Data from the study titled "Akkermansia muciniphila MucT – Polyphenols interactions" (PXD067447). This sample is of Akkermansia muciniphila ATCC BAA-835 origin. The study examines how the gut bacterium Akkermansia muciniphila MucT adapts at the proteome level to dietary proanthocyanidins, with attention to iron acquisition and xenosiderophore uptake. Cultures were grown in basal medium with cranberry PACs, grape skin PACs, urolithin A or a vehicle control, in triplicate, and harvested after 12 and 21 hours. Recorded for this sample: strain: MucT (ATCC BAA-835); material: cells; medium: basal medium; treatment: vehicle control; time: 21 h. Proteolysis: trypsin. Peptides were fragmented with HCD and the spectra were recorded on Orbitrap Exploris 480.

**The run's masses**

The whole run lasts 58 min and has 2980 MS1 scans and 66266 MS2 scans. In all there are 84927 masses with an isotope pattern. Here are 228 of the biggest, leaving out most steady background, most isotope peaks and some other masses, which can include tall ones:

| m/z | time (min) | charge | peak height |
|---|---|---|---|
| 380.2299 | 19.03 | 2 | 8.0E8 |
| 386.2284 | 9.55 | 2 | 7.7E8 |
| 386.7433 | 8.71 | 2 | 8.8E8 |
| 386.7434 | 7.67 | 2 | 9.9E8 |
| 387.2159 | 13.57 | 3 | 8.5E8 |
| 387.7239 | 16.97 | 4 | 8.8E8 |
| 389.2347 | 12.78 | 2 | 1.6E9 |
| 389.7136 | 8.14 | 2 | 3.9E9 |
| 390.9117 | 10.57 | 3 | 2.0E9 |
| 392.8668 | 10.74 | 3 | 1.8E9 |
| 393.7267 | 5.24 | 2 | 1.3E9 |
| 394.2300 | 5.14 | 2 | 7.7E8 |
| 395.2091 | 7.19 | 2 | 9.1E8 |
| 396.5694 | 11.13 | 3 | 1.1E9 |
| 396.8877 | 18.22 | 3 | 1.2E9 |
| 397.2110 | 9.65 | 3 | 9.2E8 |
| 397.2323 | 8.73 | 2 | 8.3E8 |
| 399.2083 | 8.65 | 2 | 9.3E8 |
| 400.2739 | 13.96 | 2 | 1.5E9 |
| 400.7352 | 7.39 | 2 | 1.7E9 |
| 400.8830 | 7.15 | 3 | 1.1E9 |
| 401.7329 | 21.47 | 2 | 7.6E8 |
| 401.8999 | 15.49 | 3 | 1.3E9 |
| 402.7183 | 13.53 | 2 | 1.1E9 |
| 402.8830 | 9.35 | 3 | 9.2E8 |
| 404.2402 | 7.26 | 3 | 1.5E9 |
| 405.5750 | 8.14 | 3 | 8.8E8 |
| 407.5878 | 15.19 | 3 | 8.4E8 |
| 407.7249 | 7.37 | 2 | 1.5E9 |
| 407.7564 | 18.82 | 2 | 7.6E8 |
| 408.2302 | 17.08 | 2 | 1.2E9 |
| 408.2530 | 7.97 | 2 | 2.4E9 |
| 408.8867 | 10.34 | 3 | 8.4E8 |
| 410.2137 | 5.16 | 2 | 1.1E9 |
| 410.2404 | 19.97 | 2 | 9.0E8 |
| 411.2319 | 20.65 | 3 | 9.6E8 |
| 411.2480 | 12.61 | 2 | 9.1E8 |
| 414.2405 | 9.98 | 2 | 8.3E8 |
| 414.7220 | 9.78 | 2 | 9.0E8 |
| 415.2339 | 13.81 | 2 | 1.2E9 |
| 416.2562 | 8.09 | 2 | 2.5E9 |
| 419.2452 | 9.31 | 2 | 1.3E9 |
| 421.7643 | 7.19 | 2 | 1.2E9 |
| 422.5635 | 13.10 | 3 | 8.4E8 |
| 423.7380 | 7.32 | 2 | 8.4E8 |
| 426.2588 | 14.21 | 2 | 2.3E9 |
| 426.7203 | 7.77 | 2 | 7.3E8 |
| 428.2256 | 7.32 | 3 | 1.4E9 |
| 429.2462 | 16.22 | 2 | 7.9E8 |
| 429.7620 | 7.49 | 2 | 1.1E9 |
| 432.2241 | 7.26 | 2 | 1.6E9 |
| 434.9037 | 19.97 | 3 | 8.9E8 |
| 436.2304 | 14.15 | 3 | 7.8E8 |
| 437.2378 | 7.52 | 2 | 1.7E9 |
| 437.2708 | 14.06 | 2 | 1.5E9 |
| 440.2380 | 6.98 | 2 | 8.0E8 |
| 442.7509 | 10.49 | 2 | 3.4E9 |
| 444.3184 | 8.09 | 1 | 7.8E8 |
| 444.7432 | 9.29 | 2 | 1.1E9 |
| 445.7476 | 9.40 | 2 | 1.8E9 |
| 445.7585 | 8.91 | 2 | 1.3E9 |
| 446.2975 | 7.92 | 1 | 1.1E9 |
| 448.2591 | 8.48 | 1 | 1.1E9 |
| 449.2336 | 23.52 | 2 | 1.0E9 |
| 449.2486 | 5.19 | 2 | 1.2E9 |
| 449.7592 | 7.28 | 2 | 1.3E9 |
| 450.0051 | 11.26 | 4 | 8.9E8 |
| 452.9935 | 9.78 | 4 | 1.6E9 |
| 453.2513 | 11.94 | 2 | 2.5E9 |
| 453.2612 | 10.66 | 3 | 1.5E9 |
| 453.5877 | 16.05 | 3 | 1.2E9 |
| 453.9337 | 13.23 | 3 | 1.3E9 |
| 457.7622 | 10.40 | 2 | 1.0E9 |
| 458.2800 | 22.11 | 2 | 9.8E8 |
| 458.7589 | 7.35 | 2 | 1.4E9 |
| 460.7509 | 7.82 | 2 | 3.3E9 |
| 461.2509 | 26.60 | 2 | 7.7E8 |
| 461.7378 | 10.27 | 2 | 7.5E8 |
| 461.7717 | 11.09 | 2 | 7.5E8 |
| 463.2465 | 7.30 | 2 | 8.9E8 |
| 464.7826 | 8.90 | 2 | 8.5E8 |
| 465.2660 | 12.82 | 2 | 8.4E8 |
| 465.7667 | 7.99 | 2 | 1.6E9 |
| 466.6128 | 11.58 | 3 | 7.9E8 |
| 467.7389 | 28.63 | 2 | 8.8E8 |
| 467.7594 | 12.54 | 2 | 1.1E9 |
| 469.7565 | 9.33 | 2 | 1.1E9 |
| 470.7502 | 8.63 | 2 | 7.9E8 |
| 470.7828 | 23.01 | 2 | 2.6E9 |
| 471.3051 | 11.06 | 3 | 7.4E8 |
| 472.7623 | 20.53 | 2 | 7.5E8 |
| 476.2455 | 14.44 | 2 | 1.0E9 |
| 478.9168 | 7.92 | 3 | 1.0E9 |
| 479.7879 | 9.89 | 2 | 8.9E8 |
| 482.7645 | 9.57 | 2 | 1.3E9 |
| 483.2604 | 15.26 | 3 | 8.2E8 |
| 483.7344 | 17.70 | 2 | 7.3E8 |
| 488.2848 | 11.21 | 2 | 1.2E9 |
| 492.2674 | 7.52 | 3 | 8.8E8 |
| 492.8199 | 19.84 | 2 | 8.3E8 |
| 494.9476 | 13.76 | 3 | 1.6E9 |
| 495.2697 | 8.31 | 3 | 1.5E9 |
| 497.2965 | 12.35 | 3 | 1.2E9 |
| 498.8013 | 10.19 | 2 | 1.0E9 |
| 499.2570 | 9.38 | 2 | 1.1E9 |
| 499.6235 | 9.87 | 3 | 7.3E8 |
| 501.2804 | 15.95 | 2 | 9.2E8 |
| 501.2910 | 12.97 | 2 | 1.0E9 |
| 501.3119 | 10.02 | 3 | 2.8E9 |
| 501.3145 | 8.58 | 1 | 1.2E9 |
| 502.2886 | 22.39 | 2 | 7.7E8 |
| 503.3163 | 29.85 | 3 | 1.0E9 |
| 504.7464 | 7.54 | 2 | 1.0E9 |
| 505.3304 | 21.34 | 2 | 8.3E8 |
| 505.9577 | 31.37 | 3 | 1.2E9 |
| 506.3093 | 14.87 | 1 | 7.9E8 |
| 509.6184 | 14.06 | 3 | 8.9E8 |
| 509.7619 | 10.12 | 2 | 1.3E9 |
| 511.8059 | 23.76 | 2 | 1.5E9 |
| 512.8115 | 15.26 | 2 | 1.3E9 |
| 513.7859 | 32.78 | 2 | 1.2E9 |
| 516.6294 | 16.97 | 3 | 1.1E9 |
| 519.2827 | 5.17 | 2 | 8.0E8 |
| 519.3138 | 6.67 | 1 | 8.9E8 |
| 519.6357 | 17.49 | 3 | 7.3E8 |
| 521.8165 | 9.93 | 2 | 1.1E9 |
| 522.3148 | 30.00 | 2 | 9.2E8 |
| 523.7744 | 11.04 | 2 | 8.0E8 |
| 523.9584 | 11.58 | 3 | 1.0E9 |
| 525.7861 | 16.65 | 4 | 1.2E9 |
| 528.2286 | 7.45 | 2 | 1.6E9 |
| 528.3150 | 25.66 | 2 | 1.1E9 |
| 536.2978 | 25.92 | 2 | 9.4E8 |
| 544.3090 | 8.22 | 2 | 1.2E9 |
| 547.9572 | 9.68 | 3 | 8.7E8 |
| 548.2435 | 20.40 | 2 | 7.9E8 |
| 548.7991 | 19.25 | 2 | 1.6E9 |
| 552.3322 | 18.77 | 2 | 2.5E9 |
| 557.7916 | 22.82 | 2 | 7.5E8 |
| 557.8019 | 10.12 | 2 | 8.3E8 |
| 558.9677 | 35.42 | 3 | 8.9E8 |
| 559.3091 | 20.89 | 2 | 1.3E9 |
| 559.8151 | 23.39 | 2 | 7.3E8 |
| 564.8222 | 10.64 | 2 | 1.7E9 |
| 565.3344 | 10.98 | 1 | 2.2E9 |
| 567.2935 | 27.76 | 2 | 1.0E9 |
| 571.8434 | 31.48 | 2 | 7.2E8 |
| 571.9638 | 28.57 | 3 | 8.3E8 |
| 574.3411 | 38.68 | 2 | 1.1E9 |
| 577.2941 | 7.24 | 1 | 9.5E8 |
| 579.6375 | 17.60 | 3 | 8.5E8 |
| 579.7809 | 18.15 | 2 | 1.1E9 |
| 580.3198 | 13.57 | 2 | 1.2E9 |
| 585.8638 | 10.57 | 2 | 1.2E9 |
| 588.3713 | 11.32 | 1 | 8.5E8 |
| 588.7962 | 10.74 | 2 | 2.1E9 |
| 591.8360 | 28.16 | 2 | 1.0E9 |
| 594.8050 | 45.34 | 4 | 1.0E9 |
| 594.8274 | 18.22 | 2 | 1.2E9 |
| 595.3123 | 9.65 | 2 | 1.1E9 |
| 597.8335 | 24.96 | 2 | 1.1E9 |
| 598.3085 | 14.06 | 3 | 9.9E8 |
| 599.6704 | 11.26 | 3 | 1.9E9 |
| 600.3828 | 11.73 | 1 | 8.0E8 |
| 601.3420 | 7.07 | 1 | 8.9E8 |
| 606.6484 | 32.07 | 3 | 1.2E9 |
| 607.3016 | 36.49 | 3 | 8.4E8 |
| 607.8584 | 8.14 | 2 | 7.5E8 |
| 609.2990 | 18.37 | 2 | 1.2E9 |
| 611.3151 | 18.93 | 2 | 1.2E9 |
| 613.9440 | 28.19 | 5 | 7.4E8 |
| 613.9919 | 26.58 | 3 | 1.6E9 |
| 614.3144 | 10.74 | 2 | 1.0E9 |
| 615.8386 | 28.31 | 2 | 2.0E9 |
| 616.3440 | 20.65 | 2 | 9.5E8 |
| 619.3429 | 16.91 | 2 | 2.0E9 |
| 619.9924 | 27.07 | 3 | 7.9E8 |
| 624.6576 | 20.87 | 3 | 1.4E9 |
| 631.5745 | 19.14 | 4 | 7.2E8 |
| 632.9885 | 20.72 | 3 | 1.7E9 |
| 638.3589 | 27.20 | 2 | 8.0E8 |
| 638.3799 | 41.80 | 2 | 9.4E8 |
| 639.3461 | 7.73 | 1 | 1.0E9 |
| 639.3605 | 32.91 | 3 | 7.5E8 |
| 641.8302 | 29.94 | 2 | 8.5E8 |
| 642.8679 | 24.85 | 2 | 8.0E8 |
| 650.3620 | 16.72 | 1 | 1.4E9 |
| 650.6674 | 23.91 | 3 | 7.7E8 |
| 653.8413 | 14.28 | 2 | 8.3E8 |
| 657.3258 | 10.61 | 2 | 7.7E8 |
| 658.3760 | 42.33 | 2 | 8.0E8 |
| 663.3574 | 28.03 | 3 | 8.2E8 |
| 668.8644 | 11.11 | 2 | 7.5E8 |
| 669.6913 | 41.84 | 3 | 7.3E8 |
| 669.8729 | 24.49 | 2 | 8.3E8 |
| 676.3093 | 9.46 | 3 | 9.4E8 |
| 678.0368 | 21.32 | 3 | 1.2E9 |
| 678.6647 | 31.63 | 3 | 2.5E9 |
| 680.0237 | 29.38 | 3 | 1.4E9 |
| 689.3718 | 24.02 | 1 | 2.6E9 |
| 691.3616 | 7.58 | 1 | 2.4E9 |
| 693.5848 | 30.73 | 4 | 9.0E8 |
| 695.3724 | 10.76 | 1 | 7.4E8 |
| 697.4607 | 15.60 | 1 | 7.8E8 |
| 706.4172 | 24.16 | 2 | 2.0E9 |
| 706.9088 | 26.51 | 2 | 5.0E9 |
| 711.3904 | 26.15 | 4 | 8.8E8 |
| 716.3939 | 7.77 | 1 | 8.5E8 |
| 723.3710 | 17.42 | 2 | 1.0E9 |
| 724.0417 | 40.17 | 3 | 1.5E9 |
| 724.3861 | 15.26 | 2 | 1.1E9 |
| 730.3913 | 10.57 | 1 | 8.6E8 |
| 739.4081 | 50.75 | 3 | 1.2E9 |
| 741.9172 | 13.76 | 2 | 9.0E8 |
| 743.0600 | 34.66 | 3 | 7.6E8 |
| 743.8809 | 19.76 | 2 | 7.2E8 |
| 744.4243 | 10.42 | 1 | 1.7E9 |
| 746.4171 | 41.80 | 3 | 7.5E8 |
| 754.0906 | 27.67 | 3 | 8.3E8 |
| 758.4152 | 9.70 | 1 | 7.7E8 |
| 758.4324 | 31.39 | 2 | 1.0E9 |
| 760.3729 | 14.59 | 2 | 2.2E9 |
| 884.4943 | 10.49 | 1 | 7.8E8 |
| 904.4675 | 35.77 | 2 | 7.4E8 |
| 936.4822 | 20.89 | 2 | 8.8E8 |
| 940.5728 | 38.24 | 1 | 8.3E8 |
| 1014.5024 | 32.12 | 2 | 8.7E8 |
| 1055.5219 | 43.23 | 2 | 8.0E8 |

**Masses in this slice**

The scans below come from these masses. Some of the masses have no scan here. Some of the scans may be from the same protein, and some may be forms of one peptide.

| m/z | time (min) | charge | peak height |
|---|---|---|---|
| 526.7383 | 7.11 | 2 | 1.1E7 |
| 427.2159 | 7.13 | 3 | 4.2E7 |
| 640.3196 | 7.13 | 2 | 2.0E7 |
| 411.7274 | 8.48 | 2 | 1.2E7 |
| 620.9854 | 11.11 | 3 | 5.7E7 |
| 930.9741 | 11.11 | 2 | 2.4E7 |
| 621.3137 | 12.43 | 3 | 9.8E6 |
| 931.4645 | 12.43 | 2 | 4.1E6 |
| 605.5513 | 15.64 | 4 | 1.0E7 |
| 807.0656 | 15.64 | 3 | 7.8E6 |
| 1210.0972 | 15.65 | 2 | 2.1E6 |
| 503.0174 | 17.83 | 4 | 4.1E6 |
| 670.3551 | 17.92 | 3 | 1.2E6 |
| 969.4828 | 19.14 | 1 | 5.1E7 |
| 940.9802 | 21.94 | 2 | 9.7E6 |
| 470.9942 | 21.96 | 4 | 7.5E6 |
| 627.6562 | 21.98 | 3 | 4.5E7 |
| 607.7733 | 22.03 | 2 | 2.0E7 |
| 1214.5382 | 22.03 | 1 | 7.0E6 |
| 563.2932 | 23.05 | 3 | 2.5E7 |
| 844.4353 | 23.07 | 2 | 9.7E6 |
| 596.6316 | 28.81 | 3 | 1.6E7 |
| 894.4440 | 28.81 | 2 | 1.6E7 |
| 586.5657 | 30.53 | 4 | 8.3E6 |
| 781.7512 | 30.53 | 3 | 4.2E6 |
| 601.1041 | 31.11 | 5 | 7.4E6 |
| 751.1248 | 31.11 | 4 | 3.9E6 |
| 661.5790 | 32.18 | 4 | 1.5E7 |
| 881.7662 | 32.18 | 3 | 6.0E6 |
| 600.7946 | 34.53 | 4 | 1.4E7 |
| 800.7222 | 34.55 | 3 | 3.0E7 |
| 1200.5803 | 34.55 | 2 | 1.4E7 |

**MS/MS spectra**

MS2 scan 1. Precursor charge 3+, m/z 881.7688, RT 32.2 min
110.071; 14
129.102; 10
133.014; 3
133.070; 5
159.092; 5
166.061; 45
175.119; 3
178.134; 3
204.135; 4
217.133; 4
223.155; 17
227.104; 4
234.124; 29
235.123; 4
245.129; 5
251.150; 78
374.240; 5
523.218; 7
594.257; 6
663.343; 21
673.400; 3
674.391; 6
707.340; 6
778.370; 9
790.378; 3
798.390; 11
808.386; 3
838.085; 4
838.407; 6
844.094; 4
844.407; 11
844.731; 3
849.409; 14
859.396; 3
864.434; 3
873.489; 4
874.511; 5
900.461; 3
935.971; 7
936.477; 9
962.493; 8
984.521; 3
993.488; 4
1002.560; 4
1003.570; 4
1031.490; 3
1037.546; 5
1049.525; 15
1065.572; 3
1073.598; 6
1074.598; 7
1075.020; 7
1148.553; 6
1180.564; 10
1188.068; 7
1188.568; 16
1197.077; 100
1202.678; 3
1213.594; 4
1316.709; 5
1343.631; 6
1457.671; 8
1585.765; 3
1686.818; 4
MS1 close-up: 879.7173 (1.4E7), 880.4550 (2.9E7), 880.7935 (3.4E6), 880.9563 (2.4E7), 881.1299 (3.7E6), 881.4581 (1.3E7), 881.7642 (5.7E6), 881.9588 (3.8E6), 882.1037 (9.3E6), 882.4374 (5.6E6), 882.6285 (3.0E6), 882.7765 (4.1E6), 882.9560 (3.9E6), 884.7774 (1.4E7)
Interpretation: IHPFYDALTKNYMSLADGSEKSR
Match probability: 99%
From: Uncharacterized protein (Amuc_2112, B2UPP3)
Labelled peaks: 175.119 y1 | 663.343 y6 | 778.370 y7 | 849.409 y8 | 962.493 y9 | 1049.525 y10 | 1180.564 y11 | 1343.631 y12 | 1457.671 y13 | 1585.765 y14 | 1686.818 y15 | 900.461 y16^2 | 935.971 y17^2 | 993.488 y18^2 | 1075.020 y19^2 | 1148.553 y20^2 | 1197.077 y21^2 | 798.390 y21^3 | 251.150 b2 | 844.407 b7 | 245.129 y2-NH3 | 1188.068 y21-H2O^2 | 1188.568 y21-NH3^2 | 223.155 a2 | 523.218 int. PFYD | 594.257 int. PFYDA | 707.340 int. PFYDAL | 110.071 imm H | 936.477 y17^2 isotope

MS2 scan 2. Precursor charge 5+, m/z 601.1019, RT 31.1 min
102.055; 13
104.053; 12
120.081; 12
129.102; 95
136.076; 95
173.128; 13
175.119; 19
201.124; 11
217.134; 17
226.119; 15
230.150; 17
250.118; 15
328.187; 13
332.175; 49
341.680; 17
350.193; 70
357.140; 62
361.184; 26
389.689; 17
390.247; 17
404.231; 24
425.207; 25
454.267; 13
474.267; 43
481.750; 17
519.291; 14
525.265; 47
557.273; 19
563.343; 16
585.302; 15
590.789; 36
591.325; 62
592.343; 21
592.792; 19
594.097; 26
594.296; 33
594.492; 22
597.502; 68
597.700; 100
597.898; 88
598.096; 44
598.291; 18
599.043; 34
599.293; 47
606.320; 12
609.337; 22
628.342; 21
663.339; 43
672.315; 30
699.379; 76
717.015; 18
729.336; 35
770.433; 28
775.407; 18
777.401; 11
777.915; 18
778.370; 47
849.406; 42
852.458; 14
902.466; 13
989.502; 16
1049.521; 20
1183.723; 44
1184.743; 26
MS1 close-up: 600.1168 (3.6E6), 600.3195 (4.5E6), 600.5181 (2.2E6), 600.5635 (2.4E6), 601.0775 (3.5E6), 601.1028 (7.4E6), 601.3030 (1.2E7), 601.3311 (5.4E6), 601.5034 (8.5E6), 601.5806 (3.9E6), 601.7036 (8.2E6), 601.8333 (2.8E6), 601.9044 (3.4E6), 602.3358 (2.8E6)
Compared with scan 1, the neutral mass is about 358.19 Da heavier. Shared peaks include scan 1's y1, y6, y7, y8 and y10. Moved by the same mass: that scan's b2 to 609.337 (b5 here).
Interpretation: ETKIHPFYDALTKNYMSLADGSEKSR
Match probability: 99%
From: Uncharacterized protein (Amuc_2112, B2UPP3)
Labelled peaks: 175.119 y1 | 390.247 y3 | 519.291 y4 | 606.320 y5 | 663.339 y6 | 332.175 y6^2 | 778.370 y7 | 389.689 y7^2 | 849.406 y8 | 425.207 y8^2 | 481.750 y9^2 | 1049.521 y10 | 525.265 y10^2 | 590.789 y11^2 | 672.315 y12^2 | 729.336 y13^2 | 717.015 y19^3 | 609.337 b5 | 454.267 b4-H2O | 591.325 b5-H2O | 557.273 b9-H2O^2 | 592.792 b10-H2O^2 | 902.466 b15-H2O^2 | 102.055 a1 | 597.502 precursor-H2O^5 | 597.700 precursor-NH3^5 | 173.128 int. SL-CO | 201.124 int. SL | 230.150 int. TK | 104.053 imm M | 120.081 imm F | 136.076 imm Y | 597.898 precursor-NH3^5 isotope | 598.096 precursor-NH3^5 2nd isotope | 598.291 precursor-NH3^5 3rd isotope

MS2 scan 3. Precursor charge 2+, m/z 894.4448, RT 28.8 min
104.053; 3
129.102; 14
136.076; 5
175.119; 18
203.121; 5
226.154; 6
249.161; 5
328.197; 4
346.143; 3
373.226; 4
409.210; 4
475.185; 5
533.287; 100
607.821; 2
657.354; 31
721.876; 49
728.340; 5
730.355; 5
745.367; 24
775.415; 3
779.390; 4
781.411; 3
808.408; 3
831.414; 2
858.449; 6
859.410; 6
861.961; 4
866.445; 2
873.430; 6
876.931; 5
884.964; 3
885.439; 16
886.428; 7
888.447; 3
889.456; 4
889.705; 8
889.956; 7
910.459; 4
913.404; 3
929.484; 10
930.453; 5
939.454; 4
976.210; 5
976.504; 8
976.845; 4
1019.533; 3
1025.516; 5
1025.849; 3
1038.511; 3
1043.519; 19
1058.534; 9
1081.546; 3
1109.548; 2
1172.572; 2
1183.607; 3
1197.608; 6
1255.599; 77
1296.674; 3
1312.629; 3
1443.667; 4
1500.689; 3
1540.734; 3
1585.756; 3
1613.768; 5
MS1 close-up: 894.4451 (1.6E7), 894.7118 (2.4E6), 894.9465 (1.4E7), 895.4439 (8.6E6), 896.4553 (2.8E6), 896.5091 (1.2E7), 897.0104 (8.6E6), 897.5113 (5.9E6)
Interpretation: MVDEVREALPDGMGIR
Match probability: 99%
From: Uncharacterized protein (Amuc_2112, B2UPP3)
Labelled peaks: 175.119 y1 | 533.287 y5 | 745.367 y7 | 858.449 y8 | 929.484 y9 | 1058.534 y10 | 607.821 y11^2 | 657.354 y12^2 | 721.876 y13^2 | 779.390 y14^2 | 346.143 b3 | 475.185 b4 | 730.355 b6 | 1043.519 b9 | 1255.599 b11 | 1312.629 b12 | 1443.667 b13 | 1500.689 b14 | 1613.768 b15 | 328.197 y3-NH3 | 728.340 y7-NH3 | 1197.608 y11-NH3 | 1296.674 y12-NH3 | 1540.734 y14-NH3 | 913.404 b8-NH3 | 1025.516 b9-H2O | 203.121 a2 | 885.439 precursor-H2O^2 | 104.053 imm M

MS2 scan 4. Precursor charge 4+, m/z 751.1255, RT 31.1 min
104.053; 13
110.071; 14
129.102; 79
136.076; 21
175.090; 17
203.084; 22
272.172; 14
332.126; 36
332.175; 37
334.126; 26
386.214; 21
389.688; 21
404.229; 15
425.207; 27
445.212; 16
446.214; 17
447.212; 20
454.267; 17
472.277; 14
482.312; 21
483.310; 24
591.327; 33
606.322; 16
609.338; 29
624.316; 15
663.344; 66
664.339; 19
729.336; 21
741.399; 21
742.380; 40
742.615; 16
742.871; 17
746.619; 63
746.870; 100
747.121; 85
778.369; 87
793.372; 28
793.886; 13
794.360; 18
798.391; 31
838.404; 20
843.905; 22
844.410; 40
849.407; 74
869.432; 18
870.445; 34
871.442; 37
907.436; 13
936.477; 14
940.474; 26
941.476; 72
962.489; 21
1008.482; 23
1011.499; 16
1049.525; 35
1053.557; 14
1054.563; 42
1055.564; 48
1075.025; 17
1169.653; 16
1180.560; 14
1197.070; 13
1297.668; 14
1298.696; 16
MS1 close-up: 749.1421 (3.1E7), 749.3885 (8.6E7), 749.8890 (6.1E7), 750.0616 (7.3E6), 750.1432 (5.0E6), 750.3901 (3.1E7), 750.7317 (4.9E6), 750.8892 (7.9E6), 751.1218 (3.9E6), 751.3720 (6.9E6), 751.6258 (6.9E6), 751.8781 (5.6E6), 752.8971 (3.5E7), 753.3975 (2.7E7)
The same neutral mass as scan 2, at another charge and at about the same time. The peaks in common include that scan's y6, y6^2, y7, y7^2, y8, y8^2, y10 and y13^2.
Interpretation: ETKIHPFYDALTKNYMSLADGSEKSR
Match probability: 99%
From: Uncharacterized protein (Amuc_2112, B2UPP3)
Labelled peaks: 606.322 y5 | 663.344 y6 | 332.175 y6^2 | 778.369 y7 | 389.688 y7^2 | 849.407 y8 | 425.207 y8^2 | 962.489 y9 | 1049.525 y10 | 1180.560 y11 | 729.336 y13^2 | 843.905 y15^2 | 624.316 y17^3 | 1075.025 y19^2 | 1197.070 y21^2 | 798.391 y21^3 | 472.277 b4 | 609.338 b5 | 454.267 b4-H2O | 591.327 b5-H2O | 1297.668 b11-H2O | 1011.499 b17-H2O^2 | 746.619 precursor-H2O^4 | 746.870 precursor-NH3^4 | 104.053 imm M | 110.071 imm H | 136.076 imm Y | 747.121 precursor-NH3^4 isotope | 844.410 y15^2 isotope

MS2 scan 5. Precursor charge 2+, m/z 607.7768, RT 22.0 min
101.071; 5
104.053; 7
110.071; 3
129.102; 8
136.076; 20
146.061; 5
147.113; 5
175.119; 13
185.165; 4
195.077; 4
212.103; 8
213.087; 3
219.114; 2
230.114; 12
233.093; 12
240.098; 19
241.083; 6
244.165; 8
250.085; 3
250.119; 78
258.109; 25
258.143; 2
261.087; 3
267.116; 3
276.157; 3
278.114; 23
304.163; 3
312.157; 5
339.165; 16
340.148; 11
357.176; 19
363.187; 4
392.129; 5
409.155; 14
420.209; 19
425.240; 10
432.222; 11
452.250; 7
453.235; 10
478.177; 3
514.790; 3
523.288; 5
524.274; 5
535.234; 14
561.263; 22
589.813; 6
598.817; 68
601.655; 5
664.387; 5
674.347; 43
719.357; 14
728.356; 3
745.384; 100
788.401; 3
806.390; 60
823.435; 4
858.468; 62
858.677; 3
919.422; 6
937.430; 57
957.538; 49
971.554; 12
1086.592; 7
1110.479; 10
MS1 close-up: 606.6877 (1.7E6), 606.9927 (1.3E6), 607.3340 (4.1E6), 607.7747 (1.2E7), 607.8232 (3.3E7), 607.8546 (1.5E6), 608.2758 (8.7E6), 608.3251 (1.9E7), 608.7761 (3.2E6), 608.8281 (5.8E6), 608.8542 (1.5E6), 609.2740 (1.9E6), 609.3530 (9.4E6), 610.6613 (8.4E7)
Interpretation: NYMSLADGSEK
Match probability: 90%
From: Uncharacterized protein (Amuc_2112, B2UPP3)
Labelled peaks: 147.113 y1 | 276.157 y2 | 363.187 y3 | 420.209 y4 | 535.234 y5 | 719.357 y7 | 806.390 y8 | 937.430 y9 | 278.114 b2 | 409.155 b3 | 129.102 y1-H2O | 258.143 y2-H2O | 919.422 y9-H2O | 261.087 b2-NH3 | 392.129 b3-NH3 | 478.177 b4-H2O | 250.119 a2 | 104.053 imm M | 136.076 imm Y
Probably co-isolated: QEVIALEQER, charge 2, m/z 607.82; its peaks: 175.119 y1 | 258.109 b2 | 304.163 y2 | 357.176 b3 | 432.222 y3 | 561.263 y4 | 674.347 y5 | 745.384 y6 | 858.468 y7 | 957.538 y8

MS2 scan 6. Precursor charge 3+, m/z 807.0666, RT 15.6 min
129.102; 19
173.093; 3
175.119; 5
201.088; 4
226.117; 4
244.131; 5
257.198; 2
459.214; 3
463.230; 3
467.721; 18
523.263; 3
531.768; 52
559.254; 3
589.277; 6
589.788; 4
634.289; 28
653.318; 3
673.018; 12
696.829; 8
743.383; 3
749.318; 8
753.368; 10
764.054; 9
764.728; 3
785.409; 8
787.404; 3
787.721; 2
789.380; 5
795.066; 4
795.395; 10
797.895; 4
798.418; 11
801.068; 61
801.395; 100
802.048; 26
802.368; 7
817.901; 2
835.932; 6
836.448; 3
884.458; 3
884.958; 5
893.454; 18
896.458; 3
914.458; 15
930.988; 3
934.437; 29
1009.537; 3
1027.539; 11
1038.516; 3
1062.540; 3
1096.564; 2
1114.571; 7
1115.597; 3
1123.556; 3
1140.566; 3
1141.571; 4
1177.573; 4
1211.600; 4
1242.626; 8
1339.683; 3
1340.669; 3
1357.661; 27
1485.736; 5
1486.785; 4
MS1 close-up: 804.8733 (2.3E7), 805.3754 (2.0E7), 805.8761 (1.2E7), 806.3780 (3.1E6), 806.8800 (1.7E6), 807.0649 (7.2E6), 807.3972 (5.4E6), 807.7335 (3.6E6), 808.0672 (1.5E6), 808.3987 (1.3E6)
Interpretation: EASDRILELSQDKKGDGNGSSGR
Match probability: 99%
From: Uncharacterized protein (Amuc_2112, B2UPP3)
Labelled peaks: 175.119 y1 | 463.230 y5 | 634.289 y7 | 749.318 y8 | 934.437 y10 | 467.721 y10^2 | 1062.540 y11 | 531.768 y11^2 | 1177.573 y12 | 589.277 y12^2 | 653.318 y13^2 | 696.829 y14^2 | 753.368 y15^2 | 817.901 y16^2 | 930.988 y18^2 | 764.054 y22^3 | 201.088 b2 | 559.254 b5 | 785.409 b7 | 914.458 b8 | 1027.539 b9 | 1114.571 b10 | 1242.626 b11 | 1357.661 b12 | 1485.736 b13 | 743.383 b13^2 | 835.932 b15^2 | 893.454 b16^2 | 459.214 y10-NH3^2 | 523.263 y11-NH3^2 | 896.458 b8-H2O | 1009.537 b9-H2O | 1096.564 b10-H2O | 798.418 b14-H2O^2 | 884.458 b16-H2O^2 | 173.093 a2 | 801.068 precursor-H2O^3 | 801.395 precursor-NH3^3 | 244.131 int. DK | 257.198 int. KK | 884.958 b16-H2O^2 isotope

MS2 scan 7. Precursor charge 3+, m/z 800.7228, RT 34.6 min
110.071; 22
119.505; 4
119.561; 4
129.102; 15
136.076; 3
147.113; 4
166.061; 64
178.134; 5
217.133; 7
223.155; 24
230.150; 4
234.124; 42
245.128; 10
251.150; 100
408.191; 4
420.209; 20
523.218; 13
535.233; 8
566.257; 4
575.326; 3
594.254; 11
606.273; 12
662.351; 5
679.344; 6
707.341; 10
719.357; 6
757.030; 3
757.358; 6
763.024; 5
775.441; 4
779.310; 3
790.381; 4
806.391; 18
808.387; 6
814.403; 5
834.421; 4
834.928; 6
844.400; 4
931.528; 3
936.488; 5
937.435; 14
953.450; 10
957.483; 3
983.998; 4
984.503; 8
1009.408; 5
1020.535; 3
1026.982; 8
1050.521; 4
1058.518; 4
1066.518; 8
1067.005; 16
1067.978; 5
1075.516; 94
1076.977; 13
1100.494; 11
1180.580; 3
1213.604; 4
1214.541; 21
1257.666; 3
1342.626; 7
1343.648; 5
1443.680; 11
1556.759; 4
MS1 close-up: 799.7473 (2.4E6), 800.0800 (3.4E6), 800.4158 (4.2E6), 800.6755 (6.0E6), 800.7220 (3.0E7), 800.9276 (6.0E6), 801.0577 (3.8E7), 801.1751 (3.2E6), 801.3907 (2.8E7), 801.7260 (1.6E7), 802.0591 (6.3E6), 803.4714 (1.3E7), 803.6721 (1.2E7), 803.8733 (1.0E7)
Relative to scan 1, the neutral mass is about 243.14 Da lighter. Shared peaks include that scan's b2 and b7. Moved by the same mass: scan 1's y6 to 420.209 (y4 here), y7 to 535.233 (y5 here), y8 to 606.273 (y6 here), y9 to 719.357 (y7 here), y10 to 806.391 (y8 here).
Interpretation: IHPFYDALTKNYMSLADGSEK
Match probability: 99%
From: Uncharacterized protein (Amuc_2112, B2UPP3)
Labelled peaks: 147.113 y1 | 420.209 y4 | 535.233 y5 | 606.273 y6 | 719.357 y7 | 806.391 y8 | 937.435 y9 | 1100.494 y10 | 1214.541 y11 | 1342.626 y12 | 1443.680 y13 | 1556.759 y14 | 814.403 y15^2 | 953.450 y17^2 | 1026.982 y18^2 | 1075.516 y19^2 | 763.024 y20^3 | 251.150 b2 | 844.400 b7 | 957.483 b8 | 129.102 y1-H2O | 1067.005 y19-NH3^2 | 223.155 a2 | 217.133 int. PF-CO | 230.150 int. TK | 245.128 int. PF | 408.191 int. PFY | 523.218 int. PFYD | 594.254 int. PFYDA | 707.341 int. PFYDAL | 110.071 imm H | 136.076 imm Y
Probably co-isolated: GAPPRAHYAVHVPGGEAIGELTSGVLSPSLMK, charge 4, m/z 800.43; its peaks: 575.326 y5 | 662.351 y6 | 775.441 y7 | 931.528 y9 | 1020.535 b10

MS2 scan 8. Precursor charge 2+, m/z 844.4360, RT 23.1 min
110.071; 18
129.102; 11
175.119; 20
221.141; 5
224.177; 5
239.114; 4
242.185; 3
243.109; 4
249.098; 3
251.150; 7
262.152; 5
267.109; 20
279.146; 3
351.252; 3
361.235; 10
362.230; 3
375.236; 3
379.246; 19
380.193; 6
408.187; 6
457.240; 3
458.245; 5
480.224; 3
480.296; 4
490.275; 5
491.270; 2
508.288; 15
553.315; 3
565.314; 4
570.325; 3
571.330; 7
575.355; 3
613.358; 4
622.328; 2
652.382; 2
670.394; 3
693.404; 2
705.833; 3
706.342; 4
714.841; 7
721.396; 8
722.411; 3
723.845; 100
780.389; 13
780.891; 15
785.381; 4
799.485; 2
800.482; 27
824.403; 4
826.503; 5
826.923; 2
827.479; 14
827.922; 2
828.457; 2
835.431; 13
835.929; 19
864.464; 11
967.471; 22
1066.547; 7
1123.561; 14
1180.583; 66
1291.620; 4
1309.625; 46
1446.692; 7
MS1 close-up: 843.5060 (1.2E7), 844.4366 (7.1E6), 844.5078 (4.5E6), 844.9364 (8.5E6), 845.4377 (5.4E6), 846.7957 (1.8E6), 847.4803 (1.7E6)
Interpretation: KLHEGGVCGTMSLISR
Match probability: 99%
From: Uncharacterized protein (Amuc_2112, B2UPP3)
Labelled peaks: 175.119 y1 | 262.152 y2 | 375.236 y3 | 575.355 y5 | 864.464 y8 | 967.471 y9 | 1066.547 y10 | 1123.561 y11 | 1180.583 y12 | 1309.625 y13 | 1446.692 y14 | 723.845 y14^2 | 780.389 y15^2 | 242.185 b2 | 379.246 b3 | 508.288 b4 | 565.314 b5 | 622.328 b6 | 721.396 b7 | 824.403 b8 | 1291.620 y13-H2O | 714.841 y14-H2O^2 | 224.177 b2-H2O | 361.235 b3-H2O | 490.275 b4-H2O | 351.252 a3 | 480.296 a4 | 693.404 a7 | 835.431 precursor-H2O^2 | 835.929 precursor-NH3^2 | 239.114 int. HE-CO | 249.098 int. HE-H2O | 251.150 int. LH | 267.109 int. HE | 380.193 int. LHE | 110.071 imm H | 780.891 y15^2 isotope

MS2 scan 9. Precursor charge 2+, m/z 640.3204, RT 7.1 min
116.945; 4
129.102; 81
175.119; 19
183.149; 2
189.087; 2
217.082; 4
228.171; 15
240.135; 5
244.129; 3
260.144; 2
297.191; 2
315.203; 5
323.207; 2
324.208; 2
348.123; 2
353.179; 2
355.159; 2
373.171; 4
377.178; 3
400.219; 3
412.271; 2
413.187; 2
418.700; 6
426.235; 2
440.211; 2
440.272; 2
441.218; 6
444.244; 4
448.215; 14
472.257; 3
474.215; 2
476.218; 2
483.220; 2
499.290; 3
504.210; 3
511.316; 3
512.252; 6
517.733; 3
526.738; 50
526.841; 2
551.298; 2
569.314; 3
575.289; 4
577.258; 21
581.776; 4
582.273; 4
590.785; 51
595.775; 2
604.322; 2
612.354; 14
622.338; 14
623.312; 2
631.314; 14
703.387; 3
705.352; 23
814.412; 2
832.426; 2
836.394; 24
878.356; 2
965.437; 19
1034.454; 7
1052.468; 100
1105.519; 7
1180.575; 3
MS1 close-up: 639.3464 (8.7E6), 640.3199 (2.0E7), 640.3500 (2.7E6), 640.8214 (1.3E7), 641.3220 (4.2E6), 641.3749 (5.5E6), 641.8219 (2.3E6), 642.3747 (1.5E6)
Interpretation: VKSEMKEASDR
Match probability: 99%
From: Uncharacterized protein (Amuc_2112, B2UPP3)
Labelled peaks: 175.119 y1 | 377.178 y3 | 448.215 y4 | 577.258 y5 | 705.352 y6 | 353.179 y6^2 | 836.394 y7 | 418.700 y7^2 | 965.437 y8 | 483.220 y8^2 | 1052.468 y9 | 526.738 y9^2 | 590.785 y10^2 | 228.171 b2 | 315.203 b3 | 444.244 b4 | 575.289 b5 | 703.387 b6 | 832.426 b7 | 1105.519 b10 | 474.215 y8-H2O^2 | 1034.454 y9-H2O | 517.733 y9-H2O^2 | 581.776 y10-H2O^2 | 582.273 y10-NH3^2 | 297.191 b3-H2O | 426.235 b4-H2O | 814.412 b7-H2O | 631.314 precursor-H2O^2 | 189.087 int. SE-CO | 217.082 int. SE | 260.144 int. MK | 348.123 int. SEM | 476.218 int. KSEM

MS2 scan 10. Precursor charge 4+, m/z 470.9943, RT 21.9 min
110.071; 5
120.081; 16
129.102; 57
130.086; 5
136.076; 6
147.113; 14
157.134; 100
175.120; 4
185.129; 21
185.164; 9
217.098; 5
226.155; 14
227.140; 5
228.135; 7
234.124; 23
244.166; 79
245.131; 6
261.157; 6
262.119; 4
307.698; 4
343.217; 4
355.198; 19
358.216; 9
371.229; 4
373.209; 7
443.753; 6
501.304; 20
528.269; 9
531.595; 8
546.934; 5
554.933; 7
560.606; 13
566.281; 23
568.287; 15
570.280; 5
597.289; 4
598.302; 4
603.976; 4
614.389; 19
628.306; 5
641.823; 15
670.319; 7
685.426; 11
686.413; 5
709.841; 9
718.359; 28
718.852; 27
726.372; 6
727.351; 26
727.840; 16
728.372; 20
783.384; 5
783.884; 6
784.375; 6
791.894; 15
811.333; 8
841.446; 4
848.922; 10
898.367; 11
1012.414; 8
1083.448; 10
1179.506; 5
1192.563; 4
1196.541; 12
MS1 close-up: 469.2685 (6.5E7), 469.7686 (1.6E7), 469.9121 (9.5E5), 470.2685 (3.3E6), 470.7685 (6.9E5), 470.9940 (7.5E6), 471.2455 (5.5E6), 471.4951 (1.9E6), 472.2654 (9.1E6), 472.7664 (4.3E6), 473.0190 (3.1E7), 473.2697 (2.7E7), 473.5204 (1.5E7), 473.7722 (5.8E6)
Interpretation: ALNFYRDDSNALKEPK
Match probability: 99%
From: Uncharacterized protein (Amuc_2112, B2UPP3)
Labelled peaks: 147.113 y1 | 244.166 y2 | 373.209 y3 | 501.304 y4 | 614.389 y5 | 307.698 y5^2 | 685.426 y6 | 343.217 y6^2 | 443.753 y8^2 | 718.359 y12^2 | 791.894 y13^2 | 528.269 y13^3 | 848.922 y14^2 | 566.281 y14^3 | 603.976 y15^3 | 185.129 b2 | 1196.541 b10 | 129.102 y1-H2O | 130.086 y1-NH3 | 226.155 y2-H2O | 227.140 y2-NH3 | 355.198 y3-H2O | 709.841 y12-NH3^2 | 783.384 y13-NH3^2 | 1179.506 b10-NH3 | 157.134 a2 | 228.135 int. LN | 234.124 int. NF-CO | 262.119 int. NF | 371.229 int. LKE | 120.081 imm F | 136.076 imm Y | 783.884 y13-NH3^2 isotope

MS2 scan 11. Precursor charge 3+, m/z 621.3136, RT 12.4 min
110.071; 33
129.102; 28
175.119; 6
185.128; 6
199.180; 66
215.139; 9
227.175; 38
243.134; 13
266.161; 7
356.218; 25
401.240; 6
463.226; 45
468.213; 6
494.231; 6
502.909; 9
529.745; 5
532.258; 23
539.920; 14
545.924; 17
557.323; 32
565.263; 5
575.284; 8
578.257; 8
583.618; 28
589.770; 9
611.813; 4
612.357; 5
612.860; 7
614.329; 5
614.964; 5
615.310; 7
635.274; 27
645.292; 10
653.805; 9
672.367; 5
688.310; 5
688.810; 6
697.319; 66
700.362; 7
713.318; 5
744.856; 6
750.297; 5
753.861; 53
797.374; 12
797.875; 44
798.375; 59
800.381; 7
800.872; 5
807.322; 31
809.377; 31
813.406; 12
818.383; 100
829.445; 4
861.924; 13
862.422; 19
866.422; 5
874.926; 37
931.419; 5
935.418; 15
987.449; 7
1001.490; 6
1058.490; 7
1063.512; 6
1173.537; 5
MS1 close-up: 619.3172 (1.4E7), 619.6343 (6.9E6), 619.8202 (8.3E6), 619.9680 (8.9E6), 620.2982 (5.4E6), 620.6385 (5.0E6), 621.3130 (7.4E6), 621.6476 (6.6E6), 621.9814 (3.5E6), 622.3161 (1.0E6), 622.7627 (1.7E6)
Interpretation: ILELSQDKKGDGN(deam)GSSGR
Match probability: 99%
From: Uncharacterized protein (Amuc_2112, B2UPP3)
Labelled peaks: 175.119 y1 | 463.226 y5 | 578.257 y6 | 635.274 y7 | 750.297 y8 | 807.322 y9 | 935.418 y10 | 468.213 y10^2 | 1063.512 y11 | 532.258 y11^2 | 589.770 y12^2 | 653.805 y13^2 | 697.319 y14^2 | 753.861 y15^2 | 502.909 y15^3 | 818.383 y16^2 | 545.924 y16^3 | 874.926 y17^2 | 583.618 y17^3 | 227.175 b2 | 356.218 b3 | 614.329 b11^2 | 700.362 b13^2 | 645.292 y13-NH3^2 | 688.310 y14-H2O^2 | 688.810 y14-NH3^2 | 744.856 y15-H2O^2 | 809.377 y16-H2O^2 | 199.180 a2 | 615.310 precursor-H2O^3 | 215.139 int. LE-CO | 243.134 int. LE

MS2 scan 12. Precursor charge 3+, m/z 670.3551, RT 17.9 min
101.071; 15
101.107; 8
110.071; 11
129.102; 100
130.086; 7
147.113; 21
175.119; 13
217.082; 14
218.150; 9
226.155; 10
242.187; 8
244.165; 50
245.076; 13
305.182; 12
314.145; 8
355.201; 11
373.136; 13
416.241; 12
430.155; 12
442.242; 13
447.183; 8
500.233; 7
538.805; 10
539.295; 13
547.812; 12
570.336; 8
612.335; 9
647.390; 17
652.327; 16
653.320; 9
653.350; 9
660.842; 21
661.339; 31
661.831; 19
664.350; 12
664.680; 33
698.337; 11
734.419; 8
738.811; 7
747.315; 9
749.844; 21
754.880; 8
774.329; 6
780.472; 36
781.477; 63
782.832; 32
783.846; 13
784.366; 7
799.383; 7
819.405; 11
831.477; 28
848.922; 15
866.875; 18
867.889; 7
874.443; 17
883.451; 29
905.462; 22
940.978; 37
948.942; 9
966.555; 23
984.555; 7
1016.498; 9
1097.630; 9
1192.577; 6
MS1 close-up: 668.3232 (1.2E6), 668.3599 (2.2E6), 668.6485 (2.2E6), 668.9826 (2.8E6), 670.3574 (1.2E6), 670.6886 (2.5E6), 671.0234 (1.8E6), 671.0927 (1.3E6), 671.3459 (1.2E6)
Compared with scan 10, this peptide measures about 128.10 Da heavier. The peaks in common include scan 10's y1, y2 and y14^2.
Interpretation: KALNFYRDDSNALKEPK
Match probability: 90%
From: Uncharacterized protein (Amuc_2112, B2UPP3)
Labelled peaks: 147.113 y1 | 244.165 y2 | 848.922 y14^2 | 905.462 y15^2 | 940.978 y16^2 | 698.337 b12^2 | 754.880 b13^2 | 883.451 b15^2 | 129.102 y1-H2O | 130.086 y1-NH3 | 226.155 y2-H2O | 355.201 y3-H2O | 1192.577 b10-H2O | 874.443 b15-H2O^2 | 101.107 a1 | 664.350 precursor-H2O^3 | 664.680 precursor-NH3^3

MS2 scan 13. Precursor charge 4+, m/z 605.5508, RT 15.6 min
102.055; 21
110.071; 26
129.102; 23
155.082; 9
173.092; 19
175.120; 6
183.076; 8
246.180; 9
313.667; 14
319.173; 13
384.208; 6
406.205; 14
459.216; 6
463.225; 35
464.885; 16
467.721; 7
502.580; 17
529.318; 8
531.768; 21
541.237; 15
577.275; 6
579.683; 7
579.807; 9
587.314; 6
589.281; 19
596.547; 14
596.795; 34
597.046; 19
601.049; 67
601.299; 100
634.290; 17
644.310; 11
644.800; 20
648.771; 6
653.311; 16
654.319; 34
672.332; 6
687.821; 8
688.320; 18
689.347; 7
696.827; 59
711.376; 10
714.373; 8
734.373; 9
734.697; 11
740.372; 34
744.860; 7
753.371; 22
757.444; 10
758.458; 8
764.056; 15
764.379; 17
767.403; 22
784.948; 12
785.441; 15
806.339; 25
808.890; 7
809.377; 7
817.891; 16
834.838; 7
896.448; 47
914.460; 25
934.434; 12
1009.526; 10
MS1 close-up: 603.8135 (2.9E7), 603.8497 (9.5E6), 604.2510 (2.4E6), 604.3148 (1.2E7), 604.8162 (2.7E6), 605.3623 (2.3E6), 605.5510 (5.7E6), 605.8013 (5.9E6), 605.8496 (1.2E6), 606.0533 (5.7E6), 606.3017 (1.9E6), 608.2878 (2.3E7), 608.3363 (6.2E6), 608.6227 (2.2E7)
The same neutral mass as scan 6, at another charge and at about the same time. The peaks in common include scan 6's y10^2, y11^2, y12^2, y13^2, y14^2, y15^2, y16^2 and y22^3.
Interpretation: EASDRILELSQDKKGDGNGSSGR
Match probability: 99%
From: Uncharacterized protein (Amuc_2112, B2UPP3)
Labelled peaks: 175.120 y1 | 319.173 y3 | 406.205 y4 | 463.225 y5 | 577.275 y6 | 634.290 y7 | 806.339 y9 | 934.434 y10 | 467.721 y10^2 | 531.768 y11^2 | 589.281 y12^2 | 653.311 y13^2 | 696.827 y14^2 | 464.885 y14^3 | 753.371 y15^2 | 502.580 y15^3 | 817.891 y16^2 | 740.372 y21^3 | 764.056 y22^3 | 672.332 b6 | 914.460 b8 | 644.310 y13-H2O^2 | 644.800 y13-NH3^2 | 687.821 y14-H2O^2 | 688.320 y14-NH3^2 | 744.860 y15-NH3^2 | 808.890 y16-H2O^2 | 809.377 y16-NH3^2 | 183.076 b2-H2O | 541.237 b5-H2O | 654.319 b6-H2O | 767.403 b7-H2O | 384.208 b7-H2O^2 | 896.448 b8-H2O | 1009.526 b9-H2O | 734.373 b13-H2O^2 | 102.055 a1 | 173.092 a2 | 601.049 precursor-H2O^4 | 601.299 precursor-NH3^4 | 459.216 int. SQDK

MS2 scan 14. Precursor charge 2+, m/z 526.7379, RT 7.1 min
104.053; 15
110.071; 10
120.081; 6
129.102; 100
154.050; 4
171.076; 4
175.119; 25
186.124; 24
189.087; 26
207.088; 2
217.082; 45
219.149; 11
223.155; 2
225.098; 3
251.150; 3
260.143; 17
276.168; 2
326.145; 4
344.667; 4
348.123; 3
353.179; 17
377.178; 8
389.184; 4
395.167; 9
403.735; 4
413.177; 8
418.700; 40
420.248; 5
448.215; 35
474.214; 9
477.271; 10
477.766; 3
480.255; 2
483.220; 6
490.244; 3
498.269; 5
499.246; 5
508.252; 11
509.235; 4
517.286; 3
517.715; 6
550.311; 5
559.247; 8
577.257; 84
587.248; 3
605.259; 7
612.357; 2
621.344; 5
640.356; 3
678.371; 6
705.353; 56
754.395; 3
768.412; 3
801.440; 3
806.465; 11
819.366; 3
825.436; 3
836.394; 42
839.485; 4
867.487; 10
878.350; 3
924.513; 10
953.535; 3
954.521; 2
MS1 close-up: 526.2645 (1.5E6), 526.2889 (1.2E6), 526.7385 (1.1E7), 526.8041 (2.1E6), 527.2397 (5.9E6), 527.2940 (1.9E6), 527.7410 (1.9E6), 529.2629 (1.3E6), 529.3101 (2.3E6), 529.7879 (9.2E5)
Relative to scan 9, the neutral mass is about 227.16 Da lighter. The peaks in common include that scan's y3, y4, y5, y6, y6^2, y7, y7^2 and y8^2. Shifted by that mass: that scan's b4 to 217.082 (b2 here), b5 to 348.123 (b3 here), b7 to 605.259 (b5 here), b10 to 878.350 (b8 here).
Interpretation: SEMKEASDR
Match probability: 99%
From: Uncharacterized protein (Amuc_2112, B2UPP3)
Labelled peaks: 175.119 y1 | 377.178 y3 | 448.215 y4 | 577.257 y5 | 705.353 y6 | 353.179 y6^2 | 836.394 y7 | 418.700 y7^2 | 483.220 y8^2 | 217.082 b2 | 348.123 b3 | 605.259 b5 | 878.350 b8 | 559.247 y5-H2O | 344.667 y6-NH3^2 | 819.366 y7-NH3 | 474.214 y8-H2O^2 | 587.248 b5-H2O | 189.087 a2 | 260.143 int. MK | 389.184 int. EMK | 104.053 imm M

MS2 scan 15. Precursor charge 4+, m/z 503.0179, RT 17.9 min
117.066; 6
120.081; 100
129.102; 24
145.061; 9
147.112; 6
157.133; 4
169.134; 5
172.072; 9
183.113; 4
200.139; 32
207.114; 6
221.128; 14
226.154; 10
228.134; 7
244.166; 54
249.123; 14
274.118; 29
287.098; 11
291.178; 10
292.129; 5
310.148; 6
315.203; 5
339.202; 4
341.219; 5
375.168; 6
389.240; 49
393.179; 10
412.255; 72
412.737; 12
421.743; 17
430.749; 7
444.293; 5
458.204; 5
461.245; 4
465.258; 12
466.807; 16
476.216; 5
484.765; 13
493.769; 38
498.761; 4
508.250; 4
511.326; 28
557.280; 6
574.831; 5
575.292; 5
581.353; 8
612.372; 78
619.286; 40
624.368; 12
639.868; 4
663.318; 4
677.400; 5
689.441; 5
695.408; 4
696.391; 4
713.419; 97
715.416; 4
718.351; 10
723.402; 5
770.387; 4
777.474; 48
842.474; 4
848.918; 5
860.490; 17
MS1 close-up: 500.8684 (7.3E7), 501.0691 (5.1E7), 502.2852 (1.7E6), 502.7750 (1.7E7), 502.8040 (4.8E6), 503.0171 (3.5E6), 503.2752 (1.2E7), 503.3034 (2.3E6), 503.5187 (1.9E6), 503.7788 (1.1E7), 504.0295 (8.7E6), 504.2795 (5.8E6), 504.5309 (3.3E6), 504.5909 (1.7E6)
The same neutral mass as scan 12, in a different charge state and at about the same time. Recurring here: scan 12's y1, y2 and y14^2.
Interpretation: KALNFYRDDSNALKEPK
Match probability: 90%
From: Uncharacterized protein (Amuc_2112, B2UPP3)
Labelled peaks: 147.112 y1 | 244.166 y2 | 848.918 y14^2 | 200.139 b2 | 129.102 y1-H2O | 226.154 y2-H2O | 183.113 b2-NH3 | 498.761 precursor-NH3^4 | 120.081 imm F

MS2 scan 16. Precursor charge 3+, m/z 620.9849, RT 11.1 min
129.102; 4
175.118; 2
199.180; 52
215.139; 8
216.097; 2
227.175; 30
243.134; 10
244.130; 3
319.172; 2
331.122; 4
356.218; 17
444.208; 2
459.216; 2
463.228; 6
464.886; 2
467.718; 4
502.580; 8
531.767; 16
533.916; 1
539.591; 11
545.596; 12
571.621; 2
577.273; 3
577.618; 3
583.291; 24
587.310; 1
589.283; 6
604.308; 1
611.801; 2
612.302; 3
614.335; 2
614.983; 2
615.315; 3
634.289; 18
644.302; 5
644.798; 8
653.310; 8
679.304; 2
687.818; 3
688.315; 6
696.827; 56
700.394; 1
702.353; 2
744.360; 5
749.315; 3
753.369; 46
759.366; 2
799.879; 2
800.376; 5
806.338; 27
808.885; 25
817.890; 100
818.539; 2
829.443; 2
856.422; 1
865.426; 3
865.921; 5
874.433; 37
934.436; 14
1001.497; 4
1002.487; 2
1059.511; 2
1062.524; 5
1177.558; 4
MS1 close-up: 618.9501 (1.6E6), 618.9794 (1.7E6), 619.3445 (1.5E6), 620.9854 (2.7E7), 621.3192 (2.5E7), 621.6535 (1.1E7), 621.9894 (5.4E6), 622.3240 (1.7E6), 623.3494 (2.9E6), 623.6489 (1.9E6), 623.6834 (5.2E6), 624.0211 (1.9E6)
Relative to scan 11, the neutral mass is about 0.99 Da lighter. Recurring here: scan 11's b2, b3, b11^2, y1 and y5. Shifted by that mass: scan 11's y6 to 577.273, y7 to 634.289, y8 to 749.315, y9 to 806.338, y10 to 934.436.
Interpretation: ILELSQDKKGDGNGSSGR
Match probability: 99%
From: Uncharacterized protein (Amuc_2112, B2UPP3)
Labelled peaks: 175.118 y1 | 319.172 y3 | 463.228 y5 | 577.273 y6 | 634.289 y7 | 749.315 y8 | 806.338 y9 | 934.436 y10 | 467.718 y10^2 | 1062.524 y11 | 531.767 y11^2 | 1177.558 y12 | 589.283 y12^2 | 653.310 y13^2 | 696.827 y14^2 | 753.369 y15^2 | 502.580 y15^3 | 817.890 y16^2 | 545.596 y16^3 | 874.433 y17^2 | 583.291 y17^3 | 227.175 b2 | 356.218 b3 | 614.335 b11^2 | 644.302 y13-H2O^2 | 644.798 y13-NH3^2 | 687.818 y14-H2O^2 | 688.315 y14-NH3^2 | 744.360 y15-H2O^2 | 808.885 y16-H2O^2 | 865.426 y17-H2O^2 | 865.921 y17-NH3^2 | 199.180 a2 | 614.983 precursor-H2O^3 | 615.315 precursor-NH3^3 | 215.139 int. LE-CO | 216.097 int. SQ | 243.134 int. LE | 244.130 int. DK | 331.122 int. SQD | 444.208 int. LSQD

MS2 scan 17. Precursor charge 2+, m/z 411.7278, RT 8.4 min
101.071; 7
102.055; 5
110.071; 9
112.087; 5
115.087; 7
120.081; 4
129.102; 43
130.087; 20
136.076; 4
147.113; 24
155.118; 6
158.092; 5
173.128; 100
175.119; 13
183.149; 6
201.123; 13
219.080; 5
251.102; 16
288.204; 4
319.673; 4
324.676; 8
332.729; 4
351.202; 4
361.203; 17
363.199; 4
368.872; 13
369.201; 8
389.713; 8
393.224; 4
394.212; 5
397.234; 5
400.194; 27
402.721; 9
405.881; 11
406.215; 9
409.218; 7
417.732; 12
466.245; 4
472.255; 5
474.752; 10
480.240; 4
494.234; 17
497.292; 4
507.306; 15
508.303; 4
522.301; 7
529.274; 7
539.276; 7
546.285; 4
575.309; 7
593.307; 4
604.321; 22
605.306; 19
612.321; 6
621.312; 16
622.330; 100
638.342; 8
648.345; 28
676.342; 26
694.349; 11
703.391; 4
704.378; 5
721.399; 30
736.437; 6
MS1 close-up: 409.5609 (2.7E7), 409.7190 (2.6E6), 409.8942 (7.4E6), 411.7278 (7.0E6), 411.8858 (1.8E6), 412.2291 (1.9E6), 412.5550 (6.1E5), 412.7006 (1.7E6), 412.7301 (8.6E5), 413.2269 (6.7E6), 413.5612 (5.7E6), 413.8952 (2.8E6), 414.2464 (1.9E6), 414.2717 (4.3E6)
Interpretation: TVDRGFK
Match probability: 99%
From: Uncharacterized protein (Amuc_2112, B2UPP3)
Labelled peaks: 147.113 y1 | 351.202 y3 | 507.306 y4 | 622.330 y5 | 721.399 y6 | 361.203 y6^2 | 201.123 b2 | 472.255 b4 | 529.274 b5 | 676.342 b6 | 129.102 y1-H2O | 130.087 y1-NH3 | 604.321 y5-H2O | 605.306 y5-NH3 | 703.391 y6-H2O | 704.378 y6-NH3 | 173.128 a2 | 648.345 a6 | 402.721 precursor-H2O^2 | 112.087 imm R-NH3 | 120.081 imm F

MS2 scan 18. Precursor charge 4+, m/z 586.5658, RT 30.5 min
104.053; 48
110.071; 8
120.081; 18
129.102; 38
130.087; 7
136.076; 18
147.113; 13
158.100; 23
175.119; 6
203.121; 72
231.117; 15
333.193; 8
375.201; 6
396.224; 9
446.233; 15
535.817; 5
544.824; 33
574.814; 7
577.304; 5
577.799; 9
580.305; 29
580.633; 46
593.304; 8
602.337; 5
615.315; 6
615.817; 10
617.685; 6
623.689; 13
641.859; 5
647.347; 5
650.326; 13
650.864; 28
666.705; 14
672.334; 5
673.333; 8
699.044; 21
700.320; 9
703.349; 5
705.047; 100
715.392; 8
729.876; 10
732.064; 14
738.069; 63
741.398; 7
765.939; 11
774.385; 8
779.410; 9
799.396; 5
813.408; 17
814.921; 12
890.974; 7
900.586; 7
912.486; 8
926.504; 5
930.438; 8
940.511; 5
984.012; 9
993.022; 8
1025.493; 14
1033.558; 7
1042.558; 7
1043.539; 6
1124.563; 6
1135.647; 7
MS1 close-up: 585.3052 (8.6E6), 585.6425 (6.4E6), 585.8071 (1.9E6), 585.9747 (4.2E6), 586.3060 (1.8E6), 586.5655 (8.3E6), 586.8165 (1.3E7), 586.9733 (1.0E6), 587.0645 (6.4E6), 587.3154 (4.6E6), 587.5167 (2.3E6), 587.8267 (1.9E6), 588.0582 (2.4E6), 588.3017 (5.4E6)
Interpretation: MVDEVREALPDGMGIRKLWK
Match probability: 99%
From: Uncharacterized protein (Amuc_2112, B2UPP3)
Labelled peaks: 147.113 y1 | 333.193 y2 | 900.586 y7 | 544.824 y9^2 | 602.337 y10^2 | 650.864 y11^2 | 623.689 y16^3 | 666.705 y17^3 | 705.047 y18^3 | 738.069 y19^3 | 231.117 b2 | 930.438 b8 | 129.102 y1-H2O | 130.087 y1-NH3 | 641.859 y11-H2O^2 | 203.121 a2 | 104.053 imm M

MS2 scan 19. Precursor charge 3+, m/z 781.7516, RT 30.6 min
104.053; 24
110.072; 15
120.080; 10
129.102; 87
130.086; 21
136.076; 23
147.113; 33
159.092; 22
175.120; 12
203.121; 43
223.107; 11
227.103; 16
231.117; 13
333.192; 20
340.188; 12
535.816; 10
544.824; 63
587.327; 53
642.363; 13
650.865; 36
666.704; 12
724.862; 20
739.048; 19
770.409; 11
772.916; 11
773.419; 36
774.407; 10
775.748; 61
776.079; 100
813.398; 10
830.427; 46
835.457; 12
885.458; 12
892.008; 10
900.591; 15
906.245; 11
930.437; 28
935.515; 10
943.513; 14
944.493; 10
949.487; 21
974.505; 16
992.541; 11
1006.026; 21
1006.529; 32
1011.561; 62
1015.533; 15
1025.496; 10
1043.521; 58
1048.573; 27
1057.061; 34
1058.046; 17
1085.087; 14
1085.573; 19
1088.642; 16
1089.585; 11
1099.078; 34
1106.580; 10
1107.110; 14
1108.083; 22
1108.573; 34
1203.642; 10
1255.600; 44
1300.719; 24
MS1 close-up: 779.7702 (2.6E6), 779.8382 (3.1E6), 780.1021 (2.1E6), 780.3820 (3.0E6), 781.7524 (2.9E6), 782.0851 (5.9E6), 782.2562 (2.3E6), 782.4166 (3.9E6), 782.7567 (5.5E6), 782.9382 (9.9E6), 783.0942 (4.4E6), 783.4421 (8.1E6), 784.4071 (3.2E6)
The same neutral mass as scan 18, in a different charge state and at about the same time. Shared peaks include scan 18's b2, b8, y1, y2, y9^2, y11^2 and y17^3.
Interpretation: MVDEVREALPDGMGIRKLWK
Match probability: 90%
From: Uncharacterized protein (Amuc_2112, B2UPP3)
Labelled peaks: 147.113 y1 | 333.192 y2 | 1088.642 y9 | 544.824 y9^2 | 1300.719 y11 | 650.865 y11^2 | 666.704 y17^3 | 1057.061 y18^2 | 231.117 b2 | 930.437 b8 | 1043.521 b9 | 1255.600 b11 | 949.487 b17^2 | 1006.026 b18^2 | 1099.078 b19^2 | 129.102 y1-H2O | 130.086 y1-NH3 | 203.121 a2 | 775.748 precursor-H2O^3 | 776.079 precursor-NH3^3 | 104.053 imm M | 159.092 imm W | 1006.529 b18^2 isotope

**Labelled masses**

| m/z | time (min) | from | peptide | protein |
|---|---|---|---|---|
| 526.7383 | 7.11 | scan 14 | SEMKEASDR | Uncharacterized protein (B2UPP3) |
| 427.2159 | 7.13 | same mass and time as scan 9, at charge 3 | VKSEMKEASDR | Uncharacterized protein (B2UPP3) |
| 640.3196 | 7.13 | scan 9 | VKSEMKEASDR | Uncharacterized protein (B2UPP3) |
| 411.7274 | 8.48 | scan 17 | TVDRGFK | Uncharacterized protein (B2UPP3) |
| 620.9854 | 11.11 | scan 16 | ILELSQDKKGDGNGSSGR | Uncharacterized protein (B2UPP3) |
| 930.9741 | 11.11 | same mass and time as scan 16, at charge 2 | ILELSQDKKGDGNGSSGR | Uncharacterized protein (B2UPP3) |
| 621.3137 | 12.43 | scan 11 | ILELSQDKKGDGN(deam)GSSGR | Uncharacterized protein (B2UPP3) |
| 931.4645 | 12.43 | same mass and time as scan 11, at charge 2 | ILELSQDKKGDGN(deam)GSSGR | Uncharacterized protein (B2UPP3) |
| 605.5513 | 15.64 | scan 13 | EASDRILELSQDKKGDGNGSSGR | Uncharacterized protein (B2UPP3) |
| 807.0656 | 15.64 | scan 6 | EASDRILELSQDKKGDGNGSSGR | Uncharacterized protein (B2UPP3) |
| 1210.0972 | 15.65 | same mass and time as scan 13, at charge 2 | EASDRILELSQDKKGDGNGSSGR | Uncharacterized protein (B2UPP3) |
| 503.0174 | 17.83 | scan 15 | KALNFYRDDSNALKEPK | Uncharacterized protein (B2UPP3) |
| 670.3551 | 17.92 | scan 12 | KALNFYRDDSNALKEPK | Uncharacterized protein (B2UPP3) |
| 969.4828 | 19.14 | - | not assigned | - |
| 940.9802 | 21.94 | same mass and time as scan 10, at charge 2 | ALNFYRDDSNALKEPK | Uncharacterized protein (B2UPP3) |
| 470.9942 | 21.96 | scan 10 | ALNFYRDDSNALKEPK | Uncharacterized protein (B2UPP3) |
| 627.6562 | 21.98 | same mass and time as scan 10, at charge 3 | ALNFYRDDSNALKEPK | Uncharacterized protein (B2UPP3) |
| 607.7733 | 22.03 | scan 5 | NYMSLADGSEK | Uncharacterized protein (B2UPP3) |
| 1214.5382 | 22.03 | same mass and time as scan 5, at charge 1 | NYMSLADGSEK | Uncharacterized protein (B2UPP3) |
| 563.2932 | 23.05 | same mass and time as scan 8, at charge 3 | KLHEGGVCGTMSLISR | Uncharacterized protein (B2UPP3) |
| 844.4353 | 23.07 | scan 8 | KLHEGGVCGTMSLISR | Uncharacterized protein (B2UPP3) |
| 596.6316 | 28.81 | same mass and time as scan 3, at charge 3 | MVDEVREALPDGMGIR | Uncharacterized protein (B2UPP3) |
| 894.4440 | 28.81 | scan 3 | MVDEVREALPDGMGIR | Uncharacterized protein (B2UPP3) |
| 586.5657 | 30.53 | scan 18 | MVDEVREALPDGMGIRKLWK | Uncharacterized protein (B2UPP3) |
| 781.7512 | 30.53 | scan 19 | MVDEVREALPDGMGIRKLWK | Uncharacterized protein (B2UPP3) |
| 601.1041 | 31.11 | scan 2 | ETKIHPFYDALTKNYMSLADGSEKSR | Uncharacterized protein (B2UPP3) |
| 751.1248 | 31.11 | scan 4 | ETKIHPFYDALTKNYMSLADGSEKSR | Uncharacterized protein (B2UPP3) |
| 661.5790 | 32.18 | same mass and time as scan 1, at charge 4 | IHPFYDALTKNYMSLADGSEKSR | Uncharacterized protein (B2UPP3) |
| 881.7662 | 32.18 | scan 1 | IHPFYDALTKNYMSLADGSEKSR | Uncharacterized protein (B2UPP3) |
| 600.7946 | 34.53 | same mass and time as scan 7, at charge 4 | IHPFYDALTKNYMSLADGSEK | Uncharacterized protein (B2UPP3) |
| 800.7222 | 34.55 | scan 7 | IHPFYDALTKNYMSLADGSEK | Uncharacterized protein (B2UPP3) |
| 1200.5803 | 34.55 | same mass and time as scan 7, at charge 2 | IHPFYDALTKNYMSLADGSEK | Uncharacterized protein (B2UPP3) |

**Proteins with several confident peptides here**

- Scans 1, 2, 3, 4, 5, 6, 7, 8, 9, 10, 11, 12, 13, 14, 15, 16, 17, 18 and 19: 14 peptides of Uncharacterized protein (Amuc_2112, B2UPP3). These scans cover residues 570-585, 733-752, 841-864 and 911-965 of its 969 residues.